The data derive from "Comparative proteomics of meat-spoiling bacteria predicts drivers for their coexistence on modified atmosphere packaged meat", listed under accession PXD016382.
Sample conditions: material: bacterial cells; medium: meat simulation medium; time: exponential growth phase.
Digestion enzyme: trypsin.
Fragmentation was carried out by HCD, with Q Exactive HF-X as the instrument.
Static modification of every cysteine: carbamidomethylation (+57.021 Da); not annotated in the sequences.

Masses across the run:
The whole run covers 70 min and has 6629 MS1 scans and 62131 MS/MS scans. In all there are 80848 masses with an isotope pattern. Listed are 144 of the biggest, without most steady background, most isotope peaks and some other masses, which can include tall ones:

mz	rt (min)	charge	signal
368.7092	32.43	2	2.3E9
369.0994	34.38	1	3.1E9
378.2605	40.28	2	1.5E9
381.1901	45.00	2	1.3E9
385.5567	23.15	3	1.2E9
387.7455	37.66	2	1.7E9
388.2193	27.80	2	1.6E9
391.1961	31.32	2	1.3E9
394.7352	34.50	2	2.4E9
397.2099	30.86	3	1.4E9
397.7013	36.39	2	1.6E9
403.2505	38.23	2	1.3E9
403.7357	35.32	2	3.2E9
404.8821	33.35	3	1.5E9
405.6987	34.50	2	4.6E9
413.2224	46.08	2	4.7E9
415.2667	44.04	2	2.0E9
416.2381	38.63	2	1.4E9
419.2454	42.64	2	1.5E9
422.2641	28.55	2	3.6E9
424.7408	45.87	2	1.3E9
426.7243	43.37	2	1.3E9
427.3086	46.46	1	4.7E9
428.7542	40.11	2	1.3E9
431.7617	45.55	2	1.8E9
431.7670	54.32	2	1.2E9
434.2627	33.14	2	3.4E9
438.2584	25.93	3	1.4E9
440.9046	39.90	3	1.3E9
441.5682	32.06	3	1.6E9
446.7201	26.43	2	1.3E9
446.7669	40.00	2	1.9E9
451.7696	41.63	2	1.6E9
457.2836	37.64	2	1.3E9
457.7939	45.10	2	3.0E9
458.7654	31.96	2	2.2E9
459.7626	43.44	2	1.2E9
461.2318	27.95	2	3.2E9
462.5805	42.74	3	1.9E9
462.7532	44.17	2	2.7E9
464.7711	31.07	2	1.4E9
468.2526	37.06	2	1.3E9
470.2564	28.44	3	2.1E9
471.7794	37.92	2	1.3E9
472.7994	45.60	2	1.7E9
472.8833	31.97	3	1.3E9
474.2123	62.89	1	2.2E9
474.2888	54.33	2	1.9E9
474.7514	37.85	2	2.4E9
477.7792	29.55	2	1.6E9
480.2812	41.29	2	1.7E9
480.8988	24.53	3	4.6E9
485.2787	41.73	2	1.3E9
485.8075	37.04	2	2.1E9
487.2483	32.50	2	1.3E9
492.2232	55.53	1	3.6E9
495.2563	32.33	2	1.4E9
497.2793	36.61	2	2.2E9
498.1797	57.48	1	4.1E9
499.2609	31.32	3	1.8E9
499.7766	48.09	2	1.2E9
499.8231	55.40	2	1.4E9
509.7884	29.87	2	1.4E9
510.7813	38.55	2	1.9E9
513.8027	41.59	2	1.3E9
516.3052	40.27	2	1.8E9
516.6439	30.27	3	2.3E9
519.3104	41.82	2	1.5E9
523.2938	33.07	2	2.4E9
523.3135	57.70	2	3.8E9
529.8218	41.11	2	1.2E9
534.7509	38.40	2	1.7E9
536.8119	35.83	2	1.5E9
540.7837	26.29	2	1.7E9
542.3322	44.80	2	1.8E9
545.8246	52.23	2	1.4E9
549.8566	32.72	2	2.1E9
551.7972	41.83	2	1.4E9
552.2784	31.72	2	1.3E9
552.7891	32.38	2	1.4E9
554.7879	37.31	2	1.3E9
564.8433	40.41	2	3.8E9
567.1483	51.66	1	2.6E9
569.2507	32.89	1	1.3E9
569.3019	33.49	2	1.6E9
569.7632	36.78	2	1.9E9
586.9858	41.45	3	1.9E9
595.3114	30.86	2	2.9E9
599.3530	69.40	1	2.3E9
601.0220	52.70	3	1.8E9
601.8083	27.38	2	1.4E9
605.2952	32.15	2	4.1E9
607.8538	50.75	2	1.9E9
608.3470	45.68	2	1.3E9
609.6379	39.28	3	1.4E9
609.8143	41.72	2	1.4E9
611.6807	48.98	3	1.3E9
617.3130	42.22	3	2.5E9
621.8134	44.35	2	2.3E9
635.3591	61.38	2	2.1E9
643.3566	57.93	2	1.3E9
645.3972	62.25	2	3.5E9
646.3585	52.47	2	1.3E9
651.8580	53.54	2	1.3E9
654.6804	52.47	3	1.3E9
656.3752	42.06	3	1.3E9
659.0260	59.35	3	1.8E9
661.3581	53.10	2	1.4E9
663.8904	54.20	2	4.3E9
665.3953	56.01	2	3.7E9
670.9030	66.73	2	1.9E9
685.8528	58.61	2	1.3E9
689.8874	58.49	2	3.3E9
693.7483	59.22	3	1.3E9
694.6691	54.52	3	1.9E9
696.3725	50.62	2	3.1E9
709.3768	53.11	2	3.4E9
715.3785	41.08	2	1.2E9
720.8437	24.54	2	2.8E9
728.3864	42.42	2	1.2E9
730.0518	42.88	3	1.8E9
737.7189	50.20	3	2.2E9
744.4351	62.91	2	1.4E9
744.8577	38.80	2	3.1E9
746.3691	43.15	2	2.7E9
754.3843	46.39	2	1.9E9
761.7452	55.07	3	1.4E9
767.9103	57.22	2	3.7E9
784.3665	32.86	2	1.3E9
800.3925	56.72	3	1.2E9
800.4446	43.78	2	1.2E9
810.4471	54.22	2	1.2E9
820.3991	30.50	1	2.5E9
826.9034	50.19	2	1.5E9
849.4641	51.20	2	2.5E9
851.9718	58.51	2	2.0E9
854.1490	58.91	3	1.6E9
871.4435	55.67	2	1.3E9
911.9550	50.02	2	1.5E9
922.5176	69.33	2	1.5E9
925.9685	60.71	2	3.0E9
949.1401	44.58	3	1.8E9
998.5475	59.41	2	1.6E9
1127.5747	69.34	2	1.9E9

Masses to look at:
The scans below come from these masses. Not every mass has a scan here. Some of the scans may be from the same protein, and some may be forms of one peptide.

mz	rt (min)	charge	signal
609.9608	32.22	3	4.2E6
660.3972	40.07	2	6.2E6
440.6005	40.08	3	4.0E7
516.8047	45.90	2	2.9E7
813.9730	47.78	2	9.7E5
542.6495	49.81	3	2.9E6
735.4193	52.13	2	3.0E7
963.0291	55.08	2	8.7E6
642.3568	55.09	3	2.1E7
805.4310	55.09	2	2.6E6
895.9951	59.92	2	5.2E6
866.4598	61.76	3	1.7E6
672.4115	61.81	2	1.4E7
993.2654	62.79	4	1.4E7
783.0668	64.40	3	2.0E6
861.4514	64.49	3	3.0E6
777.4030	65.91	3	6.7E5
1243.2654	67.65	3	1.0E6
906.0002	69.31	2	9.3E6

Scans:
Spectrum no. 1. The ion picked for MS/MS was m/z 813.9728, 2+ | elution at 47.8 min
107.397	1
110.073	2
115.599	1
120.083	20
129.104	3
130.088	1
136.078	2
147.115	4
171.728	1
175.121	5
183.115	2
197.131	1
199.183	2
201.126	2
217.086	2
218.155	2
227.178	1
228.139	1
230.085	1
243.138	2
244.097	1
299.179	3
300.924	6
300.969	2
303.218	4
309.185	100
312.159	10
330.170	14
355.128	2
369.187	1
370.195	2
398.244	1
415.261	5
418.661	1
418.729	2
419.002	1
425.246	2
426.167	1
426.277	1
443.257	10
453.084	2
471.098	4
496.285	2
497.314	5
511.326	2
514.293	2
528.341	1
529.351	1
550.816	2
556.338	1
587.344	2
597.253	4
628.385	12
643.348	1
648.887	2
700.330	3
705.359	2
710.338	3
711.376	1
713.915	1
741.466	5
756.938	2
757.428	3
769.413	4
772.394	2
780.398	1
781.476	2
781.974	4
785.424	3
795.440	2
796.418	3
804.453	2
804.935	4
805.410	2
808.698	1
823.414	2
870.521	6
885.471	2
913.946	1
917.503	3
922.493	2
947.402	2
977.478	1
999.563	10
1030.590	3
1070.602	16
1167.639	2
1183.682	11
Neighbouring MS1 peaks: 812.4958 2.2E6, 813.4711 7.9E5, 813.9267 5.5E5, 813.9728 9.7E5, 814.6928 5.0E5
Proposed peptide: ISEILAEEIPVEKR picked at isotope +1 99%
Labelled peaks:
y1	175.121
y2	303.218
y5	628.385
y6	741.466
y7	870.521
y8	999.563
y9	1070.602
y10	1183.682
y11 2+	648.887
y13 2+	756.938
b2	201.126
b3	330.170
b4	443.257
b5	556.338
b8	885.471
b2-H2O	183.115
b3-H2O	312.159
b4-H2O	425.246
a4	415.261
parent-H2O 2+	804.453

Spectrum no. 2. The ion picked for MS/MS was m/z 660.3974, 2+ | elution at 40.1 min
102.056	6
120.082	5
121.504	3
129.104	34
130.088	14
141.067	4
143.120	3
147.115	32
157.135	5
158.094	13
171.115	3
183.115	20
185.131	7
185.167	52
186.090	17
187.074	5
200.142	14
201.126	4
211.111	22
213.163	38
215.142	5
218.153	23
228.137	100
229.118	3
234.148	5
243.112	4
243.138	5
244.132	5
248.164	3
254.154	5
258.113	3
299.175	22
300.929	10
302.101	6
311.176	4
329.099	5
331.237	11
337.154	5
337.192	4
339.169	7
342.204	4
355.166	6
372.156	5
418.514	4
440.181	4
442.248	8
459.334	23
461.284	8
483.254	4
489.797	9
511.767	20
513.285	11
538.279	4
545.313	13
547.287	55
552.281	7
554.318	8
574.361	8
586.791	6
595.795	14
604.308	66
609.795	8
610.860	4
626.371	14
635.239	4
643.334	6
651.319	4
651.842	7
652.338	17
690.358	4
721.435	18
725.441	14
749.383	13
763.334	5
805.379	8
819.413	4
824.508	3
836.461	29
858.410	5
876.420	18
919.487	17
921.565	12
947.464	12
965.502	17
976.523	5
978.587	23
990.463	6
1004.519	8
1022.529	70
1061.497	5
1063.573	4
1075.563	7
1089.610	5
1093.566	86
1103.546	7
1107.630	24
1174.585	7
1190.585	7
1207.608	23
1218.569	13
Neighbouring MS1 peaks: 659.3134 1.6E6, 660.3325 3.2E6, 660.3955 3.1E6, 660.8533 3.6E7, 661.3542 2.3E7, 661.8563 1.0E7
Proposed peptide: VLEGPVVIAHASK 99%
Labelled peaks:
y1	147.115
y2	234.148
y4	442.248
y5	513.285
y6	626.371
y7	725.441
y8	824.508
y9	921.565
y9 2+	461.284
y10	978.587
y10 2+	489.797
y11	1107.630
y11 2+	554.318
y12 2+	610.860
b2	213.163
b3	342.204
y1-H2O	129.104
y1-NH3	130.088
y11-H2O	1089.610
y11-H2O 2+	545.313
a2	185.167
GPV internal	254.154
imm E	102.056
Another precursor seems to contribute: INAGEDFDKLAK, 2+, precursor 660.85. Ions: y2 218.153, b2 228.137, b3 299.175, y3 331.237, y4 459.334, y5 574.361, y6 721.435, y7 836.461, y8 965.502, b9 990.463, y9 1022.529, y10 1093.566, b10 1103.546, b11 1174.585, y11 1207.608

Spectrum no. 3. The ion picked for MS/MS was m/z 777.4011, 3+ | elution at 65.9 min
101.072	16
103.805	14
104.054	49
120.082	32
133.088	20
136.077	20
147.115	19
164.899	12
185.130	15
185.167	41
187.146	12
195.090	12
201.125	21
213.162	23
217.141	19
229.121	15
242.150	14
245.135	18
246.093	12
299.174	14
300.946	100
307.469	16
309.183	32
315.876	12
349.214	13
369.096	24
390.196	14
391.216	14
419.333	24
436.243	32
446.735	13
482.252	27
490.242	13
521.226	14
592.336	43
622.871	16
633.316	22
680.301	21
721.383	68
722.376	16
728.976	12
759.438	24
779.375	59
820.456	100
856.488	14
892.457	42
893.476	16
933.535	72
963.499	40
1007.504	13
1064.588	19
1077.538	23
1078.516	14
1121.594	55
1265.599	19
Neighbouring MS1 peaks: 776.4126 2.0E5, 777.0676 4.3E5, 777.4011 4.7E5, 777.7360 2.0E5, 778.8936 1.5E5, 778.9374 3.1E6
Proposed peptide: GHNLEEVLANMGMIVEGVSTTK picked at isotope +1 99%
Labelled peaks:
y1	147.115
y3	349.214
y4	436.243
y6	592.336
y7	721.383
y8	820.456
y9	933.535
y10	1064.588
y11	1121.594
b2	195.090
b6	680.301
b7	779.375
b7 2+	390.196
b8	892.457
b8 2+	446.735
b9	963.499
b9 2+	482.252
b10	1077.538
b12	1265.599
b12 2+	633.316
LA internal	185.130
VL-CO internal	185.167
EV-CO internal	201.125
VL internal	213.162
MI-CO internal	217.141
EV internal	229.121
MI internal	245.135
NM internal	246.093
LAN internal	299.174
imm M	104.054

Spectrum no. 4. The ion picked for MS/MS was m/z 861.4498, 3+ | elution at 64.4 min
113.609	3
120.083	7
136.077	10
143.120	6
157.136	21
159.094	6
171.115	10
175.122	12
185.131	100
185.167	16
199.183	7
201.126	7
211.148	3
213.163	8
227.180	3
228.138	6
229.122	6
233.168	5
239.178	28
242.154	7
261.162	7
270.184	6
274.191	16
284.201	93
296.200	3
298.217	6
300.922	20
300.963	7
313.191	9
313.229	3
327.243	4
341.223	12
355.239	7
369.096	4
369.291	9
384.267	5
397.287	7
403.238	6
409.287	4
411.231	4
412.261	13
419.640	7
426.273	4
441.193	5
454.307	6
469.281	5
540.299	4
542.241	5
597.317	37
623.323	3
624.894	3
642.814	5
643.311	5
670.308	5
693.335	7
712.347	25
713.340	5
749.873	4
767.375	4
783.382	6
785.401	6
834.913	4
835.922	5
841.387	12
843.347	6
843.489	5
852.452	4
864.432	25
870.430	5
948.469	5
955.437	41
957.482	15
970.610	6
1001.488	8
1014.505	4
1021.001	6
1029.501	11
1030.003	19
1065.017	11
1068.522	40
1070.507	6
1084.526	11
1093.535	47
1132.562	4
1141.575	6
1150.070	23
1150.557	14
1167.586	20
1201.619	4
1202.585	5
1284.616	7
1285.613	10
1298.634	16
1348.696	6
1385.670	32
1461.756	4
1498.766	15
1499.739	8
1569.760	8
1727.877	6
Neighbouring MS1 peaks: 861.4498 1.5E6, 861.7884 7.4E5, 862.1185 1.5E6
Proposed peptide: IAVLGAGSWGTALSMVLNEN[+0.9840]GHEVR 99%
Labelled peaks:
y1	175.122
y2	274.191
y3	403.238
y4	540.299
y5	597.317
y6	712.347
y7	841.387
y8	955.437
y9	1068.522
y10	1167.586
y11	1298.634
y12	1385.670
y12 2+	693.335
y13	1498.766
y13 2+	749.873
y14 2+	785.401
y15 2+	835.922
y16	1727.877
y16 2+	864.432
y17 2+	957.482
y19 2+	1029.501
y20 2+	1065.017
y21 2+	1093.535
y22 2+	1150.070
b2	185.131
b3	284.201
b4	397.287
b5	454.307
y10-NH3	1150.557
y17-H2O 2+	948.469
y19-NH3 2+	1021.001
y21-H2O 2+	1084.526
y22-NH3 2+	1141.575
a2	157.136
a4	369.291
AV-CO internal	143.120
AV internal	171.115
VL-CO internal	185.167
LS internal	201.126
VL internal	213.163
LN internal	228.138
EV internal	229.122
LGA internal	242.154
VLG internal	270.184
AVLG internal	341.223
imm W	159.094
y19 2+ 13C	1030.003

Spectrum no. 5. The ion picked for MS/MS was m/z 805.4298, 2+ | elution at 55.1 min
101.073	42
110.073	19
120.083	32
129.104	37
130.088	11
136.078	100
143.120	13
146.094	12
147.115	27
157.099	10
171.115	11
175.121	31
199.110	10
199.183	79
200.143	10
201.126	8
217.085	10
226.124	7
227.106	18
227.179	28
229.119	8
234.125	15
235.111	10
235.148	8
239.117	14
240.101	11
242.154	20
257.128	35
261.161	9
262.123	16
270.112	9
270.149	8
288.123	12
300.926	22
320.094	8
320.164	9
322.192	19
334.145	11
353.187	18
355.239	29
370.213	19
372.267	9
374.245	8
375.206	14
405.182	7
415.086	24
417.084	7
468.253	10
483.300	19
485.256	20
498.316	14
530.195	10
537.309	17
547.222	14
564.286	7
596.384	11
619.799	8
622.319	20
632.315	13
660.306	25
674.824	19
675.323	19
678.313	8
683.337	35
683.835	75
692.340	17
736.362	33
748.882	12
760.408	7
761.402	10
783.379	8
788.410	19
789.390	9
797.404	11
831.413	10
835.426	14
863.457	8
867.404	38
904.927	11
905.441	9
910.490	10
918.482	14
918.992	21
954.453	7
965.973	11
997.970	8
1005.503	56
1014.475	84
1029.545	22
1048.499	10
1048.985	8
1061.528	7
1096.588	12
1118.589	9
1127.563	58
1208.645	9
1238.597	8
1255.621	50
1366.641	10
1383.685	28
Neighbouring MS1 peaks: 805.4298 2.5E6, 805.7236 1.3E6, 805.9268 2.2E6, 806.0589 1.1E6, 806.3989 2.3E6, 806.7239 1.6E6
Proposed peptide: LIQQLFMNHYFR 99%
Labelled peaks:
y1	175.121
y2	322.192
y3	485.256
y4	622.319
y5	736.362
y6	867.404
y7	1014.475
y8	1127.563
y8 2+	564.286
y9	1255.621
y10	1383.685
y10 2+	692.340
y11 2+	748.882
b2	227.179
b3	355.239
b4	483.300
b5	596.384
y9-NH3	1238.597
y9-NH3 2+	619.799
y10-NH3 2+	683.835
a2	199.183
IQ internal	242.154
QQ internal	257.128
LF internal	261.161
IQQ internal	370.213
imm Q	101.073
imm H	110.073
imm F	120.083
imm Y	136.078

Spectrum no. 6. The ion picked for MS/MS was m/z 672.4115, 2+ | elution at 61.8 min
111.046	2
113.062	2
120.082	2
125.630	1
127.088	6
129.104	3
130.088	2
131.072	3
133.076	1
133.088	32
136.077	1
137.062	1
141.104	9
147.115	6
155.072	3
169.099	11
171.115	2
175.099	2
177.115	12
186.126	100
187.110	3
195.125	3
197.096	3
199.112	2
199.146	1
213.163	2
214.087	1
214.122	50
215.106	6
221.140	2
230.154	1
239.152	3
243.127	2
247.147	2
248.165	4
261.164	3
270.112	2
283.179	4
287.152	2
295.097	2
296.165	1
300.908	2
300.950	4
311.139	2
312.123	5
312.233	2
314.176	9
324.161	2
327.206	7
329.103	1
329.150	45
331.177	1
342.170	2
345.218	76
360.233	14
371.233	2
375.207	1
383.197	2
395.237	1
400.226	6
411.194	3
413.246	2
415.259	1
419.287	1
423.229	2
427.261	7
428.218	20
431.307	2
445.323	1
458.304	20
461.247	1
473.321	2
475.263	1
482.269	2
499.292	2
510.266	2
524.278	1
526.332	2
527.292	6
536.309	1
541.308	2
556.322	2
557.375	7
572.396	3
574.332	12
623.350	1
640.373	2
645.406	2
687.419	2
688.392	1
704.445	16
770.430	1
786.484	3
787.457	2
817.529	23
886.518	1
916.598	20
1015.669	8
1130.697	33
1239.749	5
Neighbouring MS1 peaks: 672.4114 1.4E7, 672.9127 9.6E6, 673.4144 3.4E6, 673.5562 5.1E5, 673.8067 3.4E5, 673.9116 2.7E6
Proposed peptide: NVDVVLFVIPTK 99%
Labelled peaks:
y1	147.115
y2	248.165
y3	345.218
y4	458.304
y5	557.375
y6	704.445
y7	817.529
y8	916.598
y9	1015.669
y10	1130.697
b2	214.122
b3	329.150
b4	428.218
b5	527.292
b6	640.373
b8	886.518
y1-H2O	129.104
y1-NH3	130.088
y2-H2O	230.154
y3-H2O	327.206
y6-NH3	687.419
b2-NH3	197.096
b3-H2O	311.139
b3-NH3	312.123
b4-NH3	411.194
b5-NH3	510.266
b6-NH3	623.350
a2	186.126
a4	400.226
a5	499.292
PT-CO internal	171.115
VD-CO internal	187.110
PT internal	199.112
VV internal	199.146
VL internal	213.163
VD internal	215.106
FV internal	247.147
LF internal	261.164
VVL internal	312.233
VDV internal	314.176
VLF internal	360.233
VDVV internal	413.246
DVVL internal	427.261
LFVI internal	473.321
imm F	120.082

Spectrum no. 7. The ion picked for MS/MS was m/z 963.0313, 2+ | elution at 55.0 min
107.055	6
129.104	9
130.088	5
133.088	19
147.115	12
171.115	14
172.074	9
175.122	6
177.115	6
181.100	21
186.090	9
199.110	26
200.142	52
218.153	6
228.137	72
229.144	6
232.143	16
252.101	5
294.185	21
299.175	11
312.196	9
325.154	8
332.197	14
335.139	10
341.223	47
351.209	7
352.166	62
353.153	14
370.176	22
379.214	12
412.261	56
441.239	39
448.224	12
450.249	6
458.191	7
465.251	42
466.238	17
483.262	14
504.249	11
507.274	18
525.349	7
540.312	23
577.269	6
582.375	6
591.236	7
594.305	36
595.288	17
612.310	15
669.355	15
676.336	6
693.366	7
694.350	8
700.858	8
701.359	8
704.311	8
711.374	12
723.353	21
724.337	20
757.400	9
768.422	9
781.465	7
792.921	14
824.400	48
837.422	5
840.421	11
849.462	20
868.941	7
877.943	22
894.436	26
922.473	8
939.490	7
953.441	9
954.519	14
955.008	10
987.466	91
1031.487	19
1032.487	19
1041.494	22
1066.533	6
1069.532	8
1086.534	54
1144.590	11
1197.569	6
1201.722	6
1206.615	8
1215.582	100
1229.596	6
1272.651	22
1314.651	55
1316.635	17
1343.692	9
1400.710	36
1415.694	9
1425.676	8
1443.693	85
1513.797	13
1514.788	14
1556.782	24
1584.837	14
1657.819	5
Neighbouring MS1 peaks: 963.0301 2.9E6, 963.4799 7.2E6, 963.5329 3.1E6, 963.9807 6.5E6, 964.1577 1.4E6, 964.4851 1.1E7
Proposed peptide: NIIALGAGALHGLGYGDNAK 99%
Labelled peaks:
y1	147.115
y2	218.153
y3	332.197
y5	504.249
y7	724.337
y8	837.422
y9	894.436
y11	1144.590
y13	1272.651
y14	1343.692
y15	1400.710
y15 2+	700.858
y16	1513.797
y16 2+	757.400
y17	1584.837
y17 2+	792.921
y18 2+	849.462
b2	228.137
b3	341.223
b4	412.261
b5	525.349
b6	582.375
b9	781.465
b13	1201.722
y1-H2O	129.104
y1-NH3	130.088
a2	200.142
parent-NH3 2+	954.519
GAG internal	186.090
LGAG internal	299.175
y15 2+ 13C	701.359
y16 13C	1514.788
Another precursor seems to contribute: GNPTIEVEVYTESGAFGR, 2+, precursor 963.48. Ions: b2 172.074, y1 175.122, y2 232.143, b4 370.176, y3 379.214, y4 450.249, b5 483.262, y5 507.274, y6 594.305, b6 612.310, b7 711.374, y7 723.353, y8 824.400, b8 840.421, b9 939.490, y9 987.466, y10 1086.534, y11 1215.582, y12 1314.651, y13 1443.693, y14 1556.782, y15 1657.819

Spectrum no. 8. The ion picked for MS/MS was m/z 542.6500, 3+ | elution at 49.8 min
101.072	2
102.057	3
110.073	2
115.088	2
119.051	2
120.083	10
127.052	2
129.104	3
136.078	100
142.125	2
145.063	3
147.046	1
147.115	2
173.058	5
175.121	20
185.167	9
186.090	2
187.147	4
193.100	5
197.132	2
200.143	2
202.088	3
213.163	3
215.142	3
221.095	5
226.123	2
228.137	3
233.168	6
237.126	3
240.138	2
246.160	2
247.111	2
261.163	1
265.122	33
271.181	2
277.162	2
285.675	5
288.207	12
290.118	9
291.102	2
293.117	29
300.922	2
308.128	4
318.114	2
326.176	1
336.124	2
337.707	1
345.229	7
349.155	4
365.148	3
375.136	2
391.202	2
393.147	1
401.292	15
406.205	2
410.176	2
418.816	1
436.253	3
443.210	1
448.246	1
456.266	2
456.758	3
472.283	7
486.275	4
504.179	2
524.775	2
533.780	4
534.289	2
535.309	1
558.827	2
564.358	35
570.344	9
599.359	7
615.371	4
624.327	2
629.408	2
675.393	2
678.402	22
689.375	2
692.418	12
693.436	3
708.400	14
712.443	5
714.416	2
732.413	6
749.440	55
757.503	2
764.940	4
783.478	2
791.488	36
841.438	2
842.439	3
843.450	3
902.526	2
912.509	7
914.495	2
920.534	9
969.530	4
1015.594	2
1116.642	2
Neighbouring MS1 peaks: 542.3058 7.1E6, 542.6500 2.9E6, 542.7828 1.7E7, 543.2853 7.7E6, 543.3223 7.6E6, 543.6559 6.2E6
Proposed peptide: RISEILAEEIPVEK 90%
Labelled peaks:
y1	147.115
y4	472.283
y6	714.416
y7	843.450
y8	914.495
b4	486.275
b5	599.359
b6	712.443
b7	783.478
b8	912.509
b8 2+	456.758
y1-H2O	129.104
b8-NH3 2+	448.246
imm E	102.057
Another precursor seems to contribute: VLGEITEEKLEIVR, 3+, precursor 543.32. Ions: y1 175.121, b2 213.163, y5 629.408, y6 757.503, y8 1015.594, y9 1116.642

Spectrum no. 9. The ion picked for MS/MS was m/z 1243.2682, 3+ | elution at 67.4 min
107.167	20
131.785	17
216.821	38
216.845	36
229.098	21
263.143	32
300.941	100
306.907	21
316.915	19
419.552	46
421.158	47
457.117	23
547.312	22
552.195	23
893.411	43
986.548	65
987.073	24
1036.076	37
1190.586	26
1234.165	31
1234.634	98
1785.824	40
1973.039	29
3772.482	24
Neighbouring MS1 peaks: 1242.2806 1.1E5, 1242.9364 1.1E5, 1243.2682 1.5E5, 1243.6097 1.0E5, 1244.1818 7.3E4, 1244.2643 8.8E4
Proposed peptide: none found

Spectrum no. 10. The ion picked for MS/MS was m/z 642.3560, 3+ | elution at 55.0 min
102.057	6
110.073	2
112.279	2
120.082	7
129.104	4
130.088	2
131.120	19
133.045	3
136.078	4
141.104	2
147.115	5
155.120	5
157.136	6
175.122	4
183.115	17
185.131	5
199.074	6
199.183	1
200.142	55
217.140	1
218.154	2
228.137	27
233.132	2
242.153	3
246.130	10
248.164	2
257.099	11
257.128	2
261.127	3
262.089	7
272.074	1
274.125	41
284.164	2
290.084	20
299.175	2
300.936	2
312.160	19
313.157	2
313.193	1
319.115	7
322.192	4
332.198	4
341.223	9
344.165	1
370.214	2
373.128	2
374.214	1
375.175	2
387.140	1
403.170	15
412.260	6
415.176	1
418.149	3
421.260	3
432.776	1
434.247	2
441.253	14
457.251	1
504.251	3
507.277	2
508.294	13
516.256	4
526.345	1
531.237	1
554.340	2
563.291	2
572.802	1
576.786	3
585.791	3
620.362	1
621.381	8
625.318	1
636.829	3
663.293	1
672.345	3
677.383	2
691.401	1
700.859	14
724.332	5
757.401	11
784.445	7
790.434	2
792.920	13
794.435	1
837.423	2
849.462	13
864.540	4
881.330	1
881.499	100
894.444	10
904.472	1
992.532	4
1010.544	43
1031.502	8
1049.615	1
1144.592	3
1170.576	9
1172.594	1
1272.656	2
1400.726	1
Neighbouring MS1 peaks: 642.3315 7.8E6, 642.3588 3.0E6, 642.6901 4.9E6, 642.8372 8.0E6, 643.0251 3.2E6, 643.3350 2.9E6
Same neutral mass as scan 7, in a different charge state and at about the same time. Shared peaks include scan 7's y8, y9, y11, y13, y15 2+, y16 2+, y17 2+ and y18 2+.
Proposed peptide: NIIALGAGALHGLGYGDNAK 99%
Labelled peaks:
y1	147.115
y2	218.154
y3	332.198
y5	504.251
y7	724.332
y8	837.423
y9	894.444
y10	1031.502
y10 2+	516.256
y11	1144.592
y11 2+	572.802
y13	1272.656
y13 2+	636.829
y14 2+	672.345
y15 2+	700.859
y16 2+	757.401
y17 2+	792.920
y18 2+	849.462
b2	228.137
b3	341.223
b4	412.260
y1-H2O	129.104
y1-NH3	130.088
a2	200.142
ALG internal	242.153
GAGA internal	257.128
LGAG internal	299.175
ALGA internal	313.193
imm H	110.073
imm Y	136.078
Another precursor seems to contribute: ICEPYLSVFR, 2+, precursor 642.34. Ions: y1 175.122, b2 274.125, y2 322.192, b3 403.170, y3 421.260, y4 508.294, y5 621.381, b5 663.293, y6 784.445, y7 881.499, y8 1010.544, y9 1170.576

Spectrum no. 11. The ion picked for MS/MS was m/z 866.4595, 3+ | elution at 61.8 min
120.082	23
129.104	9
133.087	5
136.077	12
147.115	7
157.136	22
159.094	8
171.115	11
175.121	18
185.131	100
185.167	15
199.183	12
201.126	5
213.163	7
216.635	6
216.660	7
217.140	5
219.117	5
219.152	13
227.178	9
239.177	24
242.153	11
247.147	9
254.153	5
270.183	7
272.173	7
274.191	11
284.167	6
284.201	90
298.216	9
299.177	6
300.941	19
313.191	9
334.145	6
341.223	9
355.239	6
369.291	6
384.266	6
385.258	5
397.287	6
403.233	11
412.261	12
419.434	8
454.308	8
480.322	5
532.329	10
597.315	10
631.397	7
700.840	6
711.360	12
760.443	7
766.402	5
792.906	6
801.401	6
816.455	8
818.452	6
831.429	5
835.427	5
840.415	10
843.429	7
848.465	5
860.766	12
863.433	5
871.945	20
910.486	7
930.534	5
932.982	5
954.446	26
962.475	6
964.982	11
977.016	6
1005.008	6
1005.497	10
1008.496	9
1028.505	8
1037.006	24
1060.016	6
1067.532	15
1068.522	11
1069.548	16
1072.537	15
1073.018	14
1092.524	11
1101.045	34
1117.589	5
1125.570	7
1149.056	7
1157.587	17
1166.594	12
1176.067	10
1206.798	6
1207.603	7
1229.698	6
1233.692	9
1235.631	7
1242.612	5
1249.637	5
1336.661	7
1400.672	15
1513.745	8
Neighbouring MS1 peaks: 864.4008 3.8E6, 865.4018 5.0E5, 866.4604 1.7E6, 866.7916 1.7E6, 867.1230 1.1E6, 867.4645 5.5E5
Against scan 4, the neutral mass is about 15.03 Da heavier. The peaks in common include that scan's b2, b3, b4, b5, y1, y2, y3 and y5. Shifted by that mass, divided by the ion's charge: that scan's y12 to 1400.672, y12 2+ to 700.840, y14 2+ to 792.906, y15 2+ to 843.429, y16 2+ to 871.945.
Proposed peptide: IAVLGAGSWGTALSM[+15.9949]VLNENGHEVR 99%
Labelled peaks:
y1	175.121
y2	274.191
y3	403.233
y5	597.315
y6	711.360
y7	840.415
y8	954.446
y9	1067.532
y10	1166.594
y12	1400.672
y12 2+	700.840
y13	1513.745
y14 2+	792.906
y15 2+	843.429
y16 2+	871.945
y17 2+	964.982
y18 2+	1008.496
y19 2+	1037.006
y20 2+	1072.537
y21 2+	1101.045
y22 2+	1157.587
y24 2+	1242.612
b2	185.131
b3	284.201
b4	397.287
b5	454.308
y11-CH4SO	1249.637
y16-NH3 2+	863.433
y17-CH4SO 2+	932.982
y19-CH4SO 2+	1005.008
y19-NH3 2+	1028.505
y21-NH3 2+	1092.524
y22-NH3 2+	1149.056
a2	157.136
a4	369.291
parent-NH3 3+	860.766
AV internal	171.115
VL-CO internal	185.167
LS internal	201.126
VL internal	213.163
LGA internal	242.153
VLG internal	270.183
LGAG internal	299.177
SM[+15.9949]V internal	334.145
AVLG internal	341.223
imm W	159.094

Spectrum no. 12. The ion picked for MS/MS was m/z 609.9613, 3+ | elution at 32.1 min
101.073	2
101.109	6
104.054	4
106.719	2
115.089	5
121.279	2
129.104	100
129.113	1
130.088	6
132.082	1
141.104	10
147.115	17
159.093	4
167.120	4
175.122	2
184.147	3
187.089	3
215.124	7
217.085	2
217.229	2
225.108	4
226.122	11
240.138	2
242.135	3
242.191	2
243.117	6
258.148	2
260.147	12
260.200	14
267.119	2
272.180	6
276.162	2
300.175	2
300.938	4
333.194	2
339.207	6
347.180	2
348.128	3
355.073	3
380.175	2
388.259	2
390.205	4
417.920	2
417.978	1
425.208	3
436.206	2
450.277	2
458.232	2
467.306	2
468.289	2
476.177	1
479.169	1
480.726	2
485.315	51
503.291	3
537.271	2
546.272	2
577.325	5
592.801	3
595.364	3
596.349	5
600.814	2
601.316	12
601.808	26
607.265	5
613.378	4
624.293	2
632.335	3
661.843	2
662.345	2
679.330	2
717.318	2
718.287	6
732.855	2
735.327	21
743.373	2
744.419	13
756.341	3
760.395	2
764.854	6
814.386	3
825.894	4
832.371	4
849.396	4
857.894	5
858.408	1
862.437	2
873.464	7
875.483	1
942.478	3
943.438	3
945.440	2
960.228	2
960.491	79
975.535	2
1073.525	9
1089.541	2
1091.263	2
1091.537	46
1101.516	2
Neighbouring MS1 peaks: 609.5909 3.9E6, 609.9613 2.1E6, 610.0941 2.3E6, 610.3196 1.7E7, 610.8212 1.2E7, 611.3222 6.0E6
Proposed peptide: LWGNHANQM[+15.9949]QEINEK 90%
Labelled peaks:
y1	147.115
y2	276.162
y3	390.205
y4	503.291
y5	632.335
y6	760.395
y13 2+	764.854
y14 2+	857.894
b2	300.175
y1-H2O	129.104
y1-NH3	130.088
y2-H2O	258.148
y6-NH3	743.373
y13-CH4SO 2+	732.855
y13-NH3 2+	756.341
y14-CH4SO 2+	825.894
a2	272.180
imm Q	101.073
imm K	101.109
imm M	104.054
imm W	159.093
Another precursor seems to contribute: KMSEMQPQLK, 2+, precursor 610.32. Ions: b2 260.147, y2 260.200, b3 347.180, y3 388.259, y4 485.315, b5 607.265, y5 613.378, b6 735.327, y6 744.419, y7 873.464, y8 960.491, b9 1073.525, y9 1091.537

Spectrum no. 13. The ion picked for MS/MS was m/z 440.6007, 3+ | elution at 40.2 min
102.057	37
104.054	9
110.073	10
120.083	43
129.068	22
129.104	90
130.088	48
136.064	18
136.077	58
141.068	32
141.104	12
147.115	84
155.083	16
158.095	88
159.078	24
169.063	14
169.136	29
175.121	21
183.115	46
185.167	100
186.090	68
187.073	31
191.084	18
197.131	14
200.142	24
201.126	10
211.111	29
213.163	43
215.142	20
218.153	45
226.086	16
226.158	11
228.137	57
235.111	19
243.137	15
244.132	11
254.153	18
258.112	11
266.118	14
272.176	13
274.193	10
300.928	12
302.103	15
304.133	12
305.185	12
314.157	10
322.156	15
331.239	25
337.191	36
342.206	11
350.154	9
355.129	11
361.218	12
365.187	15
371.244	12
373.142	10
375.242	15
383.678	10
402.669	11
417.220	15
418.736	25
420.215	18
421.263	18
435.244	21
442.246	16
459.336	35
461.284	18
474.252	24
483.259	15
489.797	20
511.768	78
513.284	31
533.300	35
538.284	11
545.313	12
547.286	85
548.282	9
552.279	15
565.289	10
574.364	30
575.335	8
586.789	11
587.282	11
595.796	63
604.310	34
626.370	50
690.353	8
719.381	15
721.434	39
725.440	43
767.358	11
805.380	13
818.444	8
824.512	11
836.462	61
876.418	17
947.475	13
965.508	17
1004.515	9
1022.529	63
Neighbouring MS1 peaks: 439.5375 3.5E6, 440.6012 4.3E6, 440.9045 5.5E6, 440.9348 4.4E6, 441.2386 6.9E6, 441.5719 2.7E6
The same neutral mass as scan 2, in a different charge state and at about the same time. Recurring here: that scan's y1, y4, y5, y6, y7, y8, y9 2+ and y10 2+.
Proposed peptide: VLEGPVVIAHASK 98%
Labelled peaks:
y1	147.115
y3	305.185
y4	442.246
y5	513.284
y6	626.370
y7	725.440
y8	824.512
y9 2+	461.284
y10 2+	489.797
b2	213.163
b3	342.206
y1-H2O	129.104
y1-NH3	130.088
y11-H2O 2+	545.313
a2	185.167
imm E	102.057
imm H	110.073
Another precursor seems to contribute: INAGEDFDKLAK, 3+, precursor 440.90. Ions: y2 218.153, b2 228.137, y3 331.239, y4 459.336, y5 574.364, y6 721.434, y7 836.462, y8 965.508, y9 1022.529

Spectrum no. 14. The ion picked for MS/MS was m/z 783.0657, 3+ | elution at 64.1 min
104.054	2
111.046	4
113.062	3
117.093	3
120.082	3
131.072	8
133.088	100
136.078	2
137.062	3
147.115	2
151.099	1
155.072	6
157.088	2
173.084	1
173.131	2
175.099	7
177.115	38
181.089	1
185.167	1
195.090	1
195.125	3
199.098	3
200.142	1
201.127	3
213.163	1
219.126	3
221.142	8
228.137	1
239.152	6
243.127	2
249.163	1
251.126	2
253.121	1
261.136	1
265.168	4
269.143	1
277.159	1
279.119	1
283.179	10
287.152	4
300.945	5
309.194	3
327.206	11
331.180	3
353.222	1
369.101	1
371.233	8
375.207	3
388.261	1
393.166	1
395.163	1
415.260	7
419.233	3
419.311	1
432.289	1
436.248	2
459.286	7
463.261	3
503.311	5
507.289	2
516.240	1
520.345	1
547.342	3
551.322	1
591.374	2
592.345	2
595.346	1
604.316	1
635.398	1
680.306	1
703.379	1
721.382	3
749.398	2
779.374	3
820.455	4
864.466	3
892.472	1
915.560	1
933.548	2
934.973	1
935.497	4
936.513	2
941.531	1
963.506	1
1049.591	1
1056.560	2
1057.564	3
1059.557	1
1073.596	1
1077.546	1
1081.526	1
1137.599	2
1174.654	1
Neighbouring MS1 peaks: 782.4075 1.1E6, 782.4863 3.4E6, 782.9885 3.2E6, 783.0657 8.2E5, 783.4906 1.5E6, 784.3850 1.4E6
Proposed peptide: GHNLEEVLANMGM[+15.9949]IVEGVSTTK picked at isotope +2 80% / GHNLEEVLANM[+15.9949]GMIVEGVSTTK picked at isotope +2 10%
Labelled peaks (best match):
y1	147.115
y4	436.248
y6	592.345
y7	721.382
y8	820.455
y9	933.548
y11	1137.599
b2	195.090
b3 2+	155.072
b6	680.306
b7	779.374
b8	892.472
b9	963.506
b10	1077.546
y7-H2O	703.379
y11-CH4SO	1073.596
a8	864.466
imm M	104.054

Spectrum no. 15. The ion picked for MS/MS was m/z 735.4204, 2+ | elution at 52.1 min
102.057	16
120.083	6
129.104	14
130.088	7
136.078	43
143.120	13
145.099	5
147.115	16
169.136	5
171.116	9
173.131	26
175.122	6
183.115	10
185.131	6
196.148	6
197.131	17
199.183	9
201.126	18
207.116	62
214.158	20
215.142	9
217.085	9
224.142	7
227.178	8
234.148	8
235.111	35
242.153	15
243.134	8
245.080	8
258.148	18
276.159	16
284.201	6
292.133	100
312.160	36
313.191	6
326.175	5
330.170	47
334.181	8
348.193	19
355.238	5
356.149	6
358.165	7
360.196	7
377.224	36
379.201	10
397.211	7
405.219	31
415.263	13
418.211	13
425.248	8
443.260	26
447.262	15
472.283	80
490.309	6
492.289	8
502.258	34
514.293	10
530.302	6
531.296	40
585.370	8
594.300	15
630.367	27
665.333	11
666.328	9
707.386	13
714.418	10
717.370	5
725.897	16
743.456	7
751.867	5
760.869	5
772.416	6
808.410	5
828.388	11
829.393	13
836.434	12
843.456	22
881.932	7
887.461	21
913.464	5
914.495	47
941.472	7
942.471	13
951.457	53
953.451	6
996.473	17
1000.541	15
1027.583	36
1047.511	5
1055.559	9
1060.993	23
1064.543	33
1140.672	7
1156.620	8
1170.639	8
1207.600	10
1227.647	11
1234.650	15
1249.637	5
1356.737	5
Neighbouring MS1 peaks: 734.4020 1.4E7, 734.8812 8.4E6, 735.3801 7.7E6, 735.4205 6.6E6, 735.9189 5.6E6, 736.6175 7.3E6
Compared with scan 8, the neutral mass is about 156.10 Da lighter. Shared peaks include that scan's y1, y4, y6, y7 and y8. Moved by the same mass: that scan's b4 to 330.170 (b3 here), b5 to 443.260 (b4 here).
Proposed peptide: ISEILAEEIPVEK 99%
Labelled peaks:
y1	147.115
y2	276.159
y4	472.283
y5	585.370
y6	714.418
y7	843.456
y8	914.495
y9	1027.583
y9 2+	514.293
y10	1140.672
y12	1356.737
b2	201.126
b3	330.170
b4	443.260
y1-H2O	129.104
y1-NH3	130.088
y2-H2O	258.148
b2-H2O	183.115
b3-H2O	312.160
b4-H2O	425.248
a2	173.131
a4	415.263
PVE internal	326.175
imm E	102.057
Another precursor seems to contribute: AYGLIDEIM[+15.9949]VNSK, 2+, precursor 734.88. Ions: y2 234.148, b2 235.111, b3 292.133, y3 348.193, b4 405.219, y4 447.262, y5 594.300, y6 707.386, y7 836.434, y8 951.457, y9 1064.543, y11 1234.650

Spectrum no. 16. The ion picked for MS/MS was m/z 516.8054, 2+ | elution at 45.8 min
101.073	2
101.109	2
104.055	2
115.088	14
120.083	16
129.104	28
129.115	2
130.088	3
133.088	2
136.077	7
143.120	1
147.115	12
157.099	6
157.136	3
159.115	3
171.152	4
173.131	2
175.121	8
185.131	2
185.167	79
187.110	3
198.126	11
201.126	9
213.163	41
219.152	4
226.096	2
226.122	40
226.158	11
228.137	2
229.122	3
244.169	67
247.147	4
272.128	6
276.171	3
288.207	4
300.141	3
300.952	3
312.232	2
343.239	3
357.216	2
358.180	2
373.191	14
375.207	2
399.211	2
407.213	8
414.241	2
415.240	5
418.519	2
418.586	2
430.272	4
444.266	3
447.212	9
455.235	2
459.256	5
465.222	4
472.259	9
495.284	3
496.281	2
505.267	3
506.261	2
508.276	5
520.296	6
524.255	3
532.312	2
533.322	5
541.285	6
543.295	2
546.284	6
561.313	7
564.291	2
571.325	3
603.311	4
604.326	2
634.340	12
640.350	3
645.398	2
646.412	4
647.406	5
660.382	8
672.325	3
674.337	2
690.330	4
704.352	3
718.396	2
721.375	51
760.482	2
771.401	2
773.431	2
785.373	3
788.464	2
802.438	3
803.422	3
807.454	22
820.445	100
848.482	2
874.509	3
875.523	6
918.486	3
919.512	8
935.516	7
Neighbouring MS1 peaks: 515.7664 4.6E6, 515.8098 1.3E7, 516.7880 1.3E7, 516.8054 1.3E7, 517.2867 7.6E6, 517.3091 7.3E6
Proposed peptide: LVVSNLMTR 99%
Labelled peaks:
y1	175.121
y2	276.171
y3	407.213
y4	520.296
y5	634.340
y6	721.375
y7	820.445
y8	919.512
b2	213.163
b3	312.232
y6-NH3	704.352
y7-H2O	802.438
y7-NH3	803.422
b5-NH3	496.281
a2	185.167
VS-CO internal	159.115
VS internal	187.110
NL internal	228.137
VSNL internal	414.241
imm M	104.055
imm R	129.115

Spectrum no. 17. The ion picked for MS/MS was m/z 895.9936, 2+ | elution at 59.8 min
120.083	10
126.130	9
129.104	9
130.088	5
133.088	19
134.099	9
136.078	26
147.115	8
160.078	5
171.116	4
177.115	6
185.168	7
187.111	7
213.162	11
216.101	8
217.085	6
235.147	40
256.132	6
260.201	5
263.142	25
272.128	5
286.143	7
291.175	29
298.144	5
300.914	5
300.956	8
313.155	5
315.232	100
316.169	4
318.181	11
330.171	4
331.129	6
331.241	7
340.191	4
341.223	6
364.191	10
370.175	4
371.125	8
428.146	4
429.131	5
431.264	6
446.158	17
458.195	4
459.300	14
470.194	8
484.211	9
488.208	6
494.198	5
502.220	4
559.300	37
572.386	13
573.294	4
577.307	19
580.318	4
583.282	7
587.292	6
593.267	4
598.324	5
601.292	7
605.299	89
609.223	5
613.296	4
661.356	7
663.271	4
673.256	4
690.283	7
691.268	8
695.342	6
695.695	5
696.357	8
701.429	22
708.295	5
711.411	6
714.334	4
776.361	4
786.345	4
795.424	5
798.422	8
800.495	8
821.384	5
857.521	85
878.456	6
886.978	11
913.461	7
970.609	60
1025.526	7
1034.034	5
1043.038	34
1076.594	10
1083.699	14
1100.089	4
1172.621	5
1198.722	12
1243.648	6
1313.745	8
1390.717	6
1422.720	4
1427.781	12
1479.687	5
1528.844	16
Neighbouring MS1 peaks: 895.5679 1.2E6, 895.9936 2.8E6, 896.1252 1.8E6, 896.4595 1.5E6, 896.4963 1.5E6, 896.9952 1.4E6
Proposed peptide: VYTNDDIIGVELGAALK 99%
Labelled peaks:
y1	147.115
y2	260.201
y3	331.241
y5	459.300
y6	572.386
y7	701.429
y8	800.495
y9	857.521
y10	970.609
y11	1083.699
y12	1198.722
y13	1313.745
y14	1427.781
y15	1528.844
b2	263.142
b3	364.191
b5	593.267
b6	708.295
b7	821.384
y1-H2O	129.104
y1-NH3	130.088
b6-H2O	690.283
b6-NH3	691.268
a2	235.147
parent-H2O 2+	886.978
GVE internal	286.143
TND internal	331.129
TNDD internal	446.158
NDDI internal	458.195
YTND internal	494.198
imm Y	136.078

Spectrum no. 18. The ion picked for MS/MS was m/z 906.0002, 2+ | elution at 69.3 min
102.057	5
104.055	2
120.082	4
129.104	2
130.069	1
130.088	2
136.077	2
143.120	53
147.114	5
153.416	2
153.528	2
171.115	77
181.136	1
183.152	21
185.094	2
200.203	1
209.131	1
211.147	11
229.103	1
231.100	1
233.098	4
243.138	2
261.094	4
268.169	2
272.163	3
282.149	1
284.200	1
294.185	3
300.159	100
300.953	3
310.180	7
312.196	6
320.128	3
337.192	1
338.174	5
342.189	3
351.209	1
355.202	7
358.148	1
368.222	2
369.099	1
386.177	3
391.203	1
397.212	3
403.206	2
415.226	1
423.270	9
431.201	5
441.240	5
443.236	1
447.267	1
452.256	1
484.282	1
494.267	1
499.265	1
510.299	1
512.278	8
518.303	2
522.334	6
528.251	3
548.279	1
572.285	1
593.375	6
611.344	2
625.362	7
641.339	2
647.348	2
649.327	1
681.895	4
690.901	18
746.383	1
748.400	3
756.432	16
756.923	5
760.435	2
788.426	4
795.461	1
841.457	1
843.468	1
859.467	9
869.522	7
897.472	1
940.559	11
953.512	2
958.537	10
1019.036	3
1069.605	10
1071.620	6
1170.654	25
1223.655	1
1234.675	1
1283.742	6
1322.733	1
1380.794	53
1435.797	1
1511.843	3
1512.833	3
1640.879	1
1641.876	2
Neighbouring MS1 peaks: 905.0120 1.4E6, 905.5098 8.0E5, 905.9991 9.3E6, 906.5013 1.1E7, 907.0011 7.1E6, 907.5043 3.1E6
Proposed peptide: GIEMPITEAIYAVLYK 99%
Labelled peaks:
y1	147.114
y2	310.180
y3	423.270
y4	522.334
y5	593.375
y6	756.432
y7	869.522
y8	940.559
y9	1069.605
y10	1170.654
y11	1283.742
y12	1380.794
y12 2+	690.901
y13	1511.843
y14	1640.879
b2	171.115
b3	300.159
b4	431.201
b5	528.251
b6	641.339
y1-H2O	129.104
y1-NH3	130.088
y12-H2O 2+	681.895
b3-H2O	282.149
a2	143.120
a3	272.163
a4	403.206
PI-CO internal	183.152
PI internal	211.147
MP internal	229.103
TE internal	231.100
EM-CO internal	233.098
IE internal	243.138
EM internal	261.094
AVL internal	284.200
PIT-H2O internal	294.185
PIT internal	312.196
MPI internal	342.189
EMP internal	358.148
ITEA internal	415.226
PITE internal	441.240
MPIT internal	443.236
IYAV internal	447.267
PITEA internal	512.278
PITEAI internal	625.362
imm E	102.057
imm M	104.055
imm Y	136.077
y13 13C	1512.833
y14 13C	1641.876

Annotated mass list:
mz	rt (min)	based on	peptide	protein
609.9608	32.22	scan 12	LWGNHANQM[+15.9949]QEINEK	gpsA
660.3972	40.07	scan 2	VLEGPVVIAHASK	gpsA
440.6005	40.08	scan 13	VLEGPVVIAHASK	gpsA
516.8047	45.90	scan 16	LVVSNLMTR	gpsA
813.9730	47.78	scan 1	ISEILAEEIPVEKR picked at isotope +1	gpsA
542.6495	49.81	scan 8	RISEILAEEIPVEK	gpsA
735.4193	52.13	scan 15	ISEILAEEIPVEK	gpsA
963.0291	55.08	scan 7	NIIALGAGALHGLGYGDNAK	gpsA
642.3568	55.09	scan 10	NIIALGAGALHGLGYGDNAK	gpsA
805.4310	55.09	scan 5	LIQQLFMNHYFR	gpsA
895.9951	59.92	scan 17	VYTNDDIIGVELGAALK	gpsA
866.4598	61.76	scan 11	IAVLGAGSWGTALSM[+15.9949]VLNENGHEVR	gpsA
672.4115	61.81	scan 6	NVDVVLFVIPTK	gpsA
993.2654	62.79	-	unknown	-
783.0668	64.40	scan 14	GHNLEEVLANMGM[+15.9949]IVEGVSTTK picked at isotope +2 (site uncertain)	gpsA
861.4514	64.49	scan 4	IAVLGAGSWGTALSMVLNEN[+0.9840]GHEVR	gpsA
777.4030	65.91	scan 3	GHNLEEVLANMGMIVEGVSTTK picked at isotope +1	gpsA
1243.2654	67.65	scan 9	unknown	-
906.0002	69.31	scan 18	GIEMPITEAIYAVLYK	gpsA

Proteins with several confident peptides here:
- Scans 1, 2, 3, 4, 5, 6, 7, 8, 10, 11, 12, 13, 14, 15, 16, 17 and 18: 13 peptides of Glycerol-3-phosphate dehydrogenase [NAD(P)+] (gpsA, A0AAW9K1S8). These scans cover residues 5-44, 72-83, 95-107, 116-130, 165-213, 268-289, 299-314 and 320-328 of its 334 residues.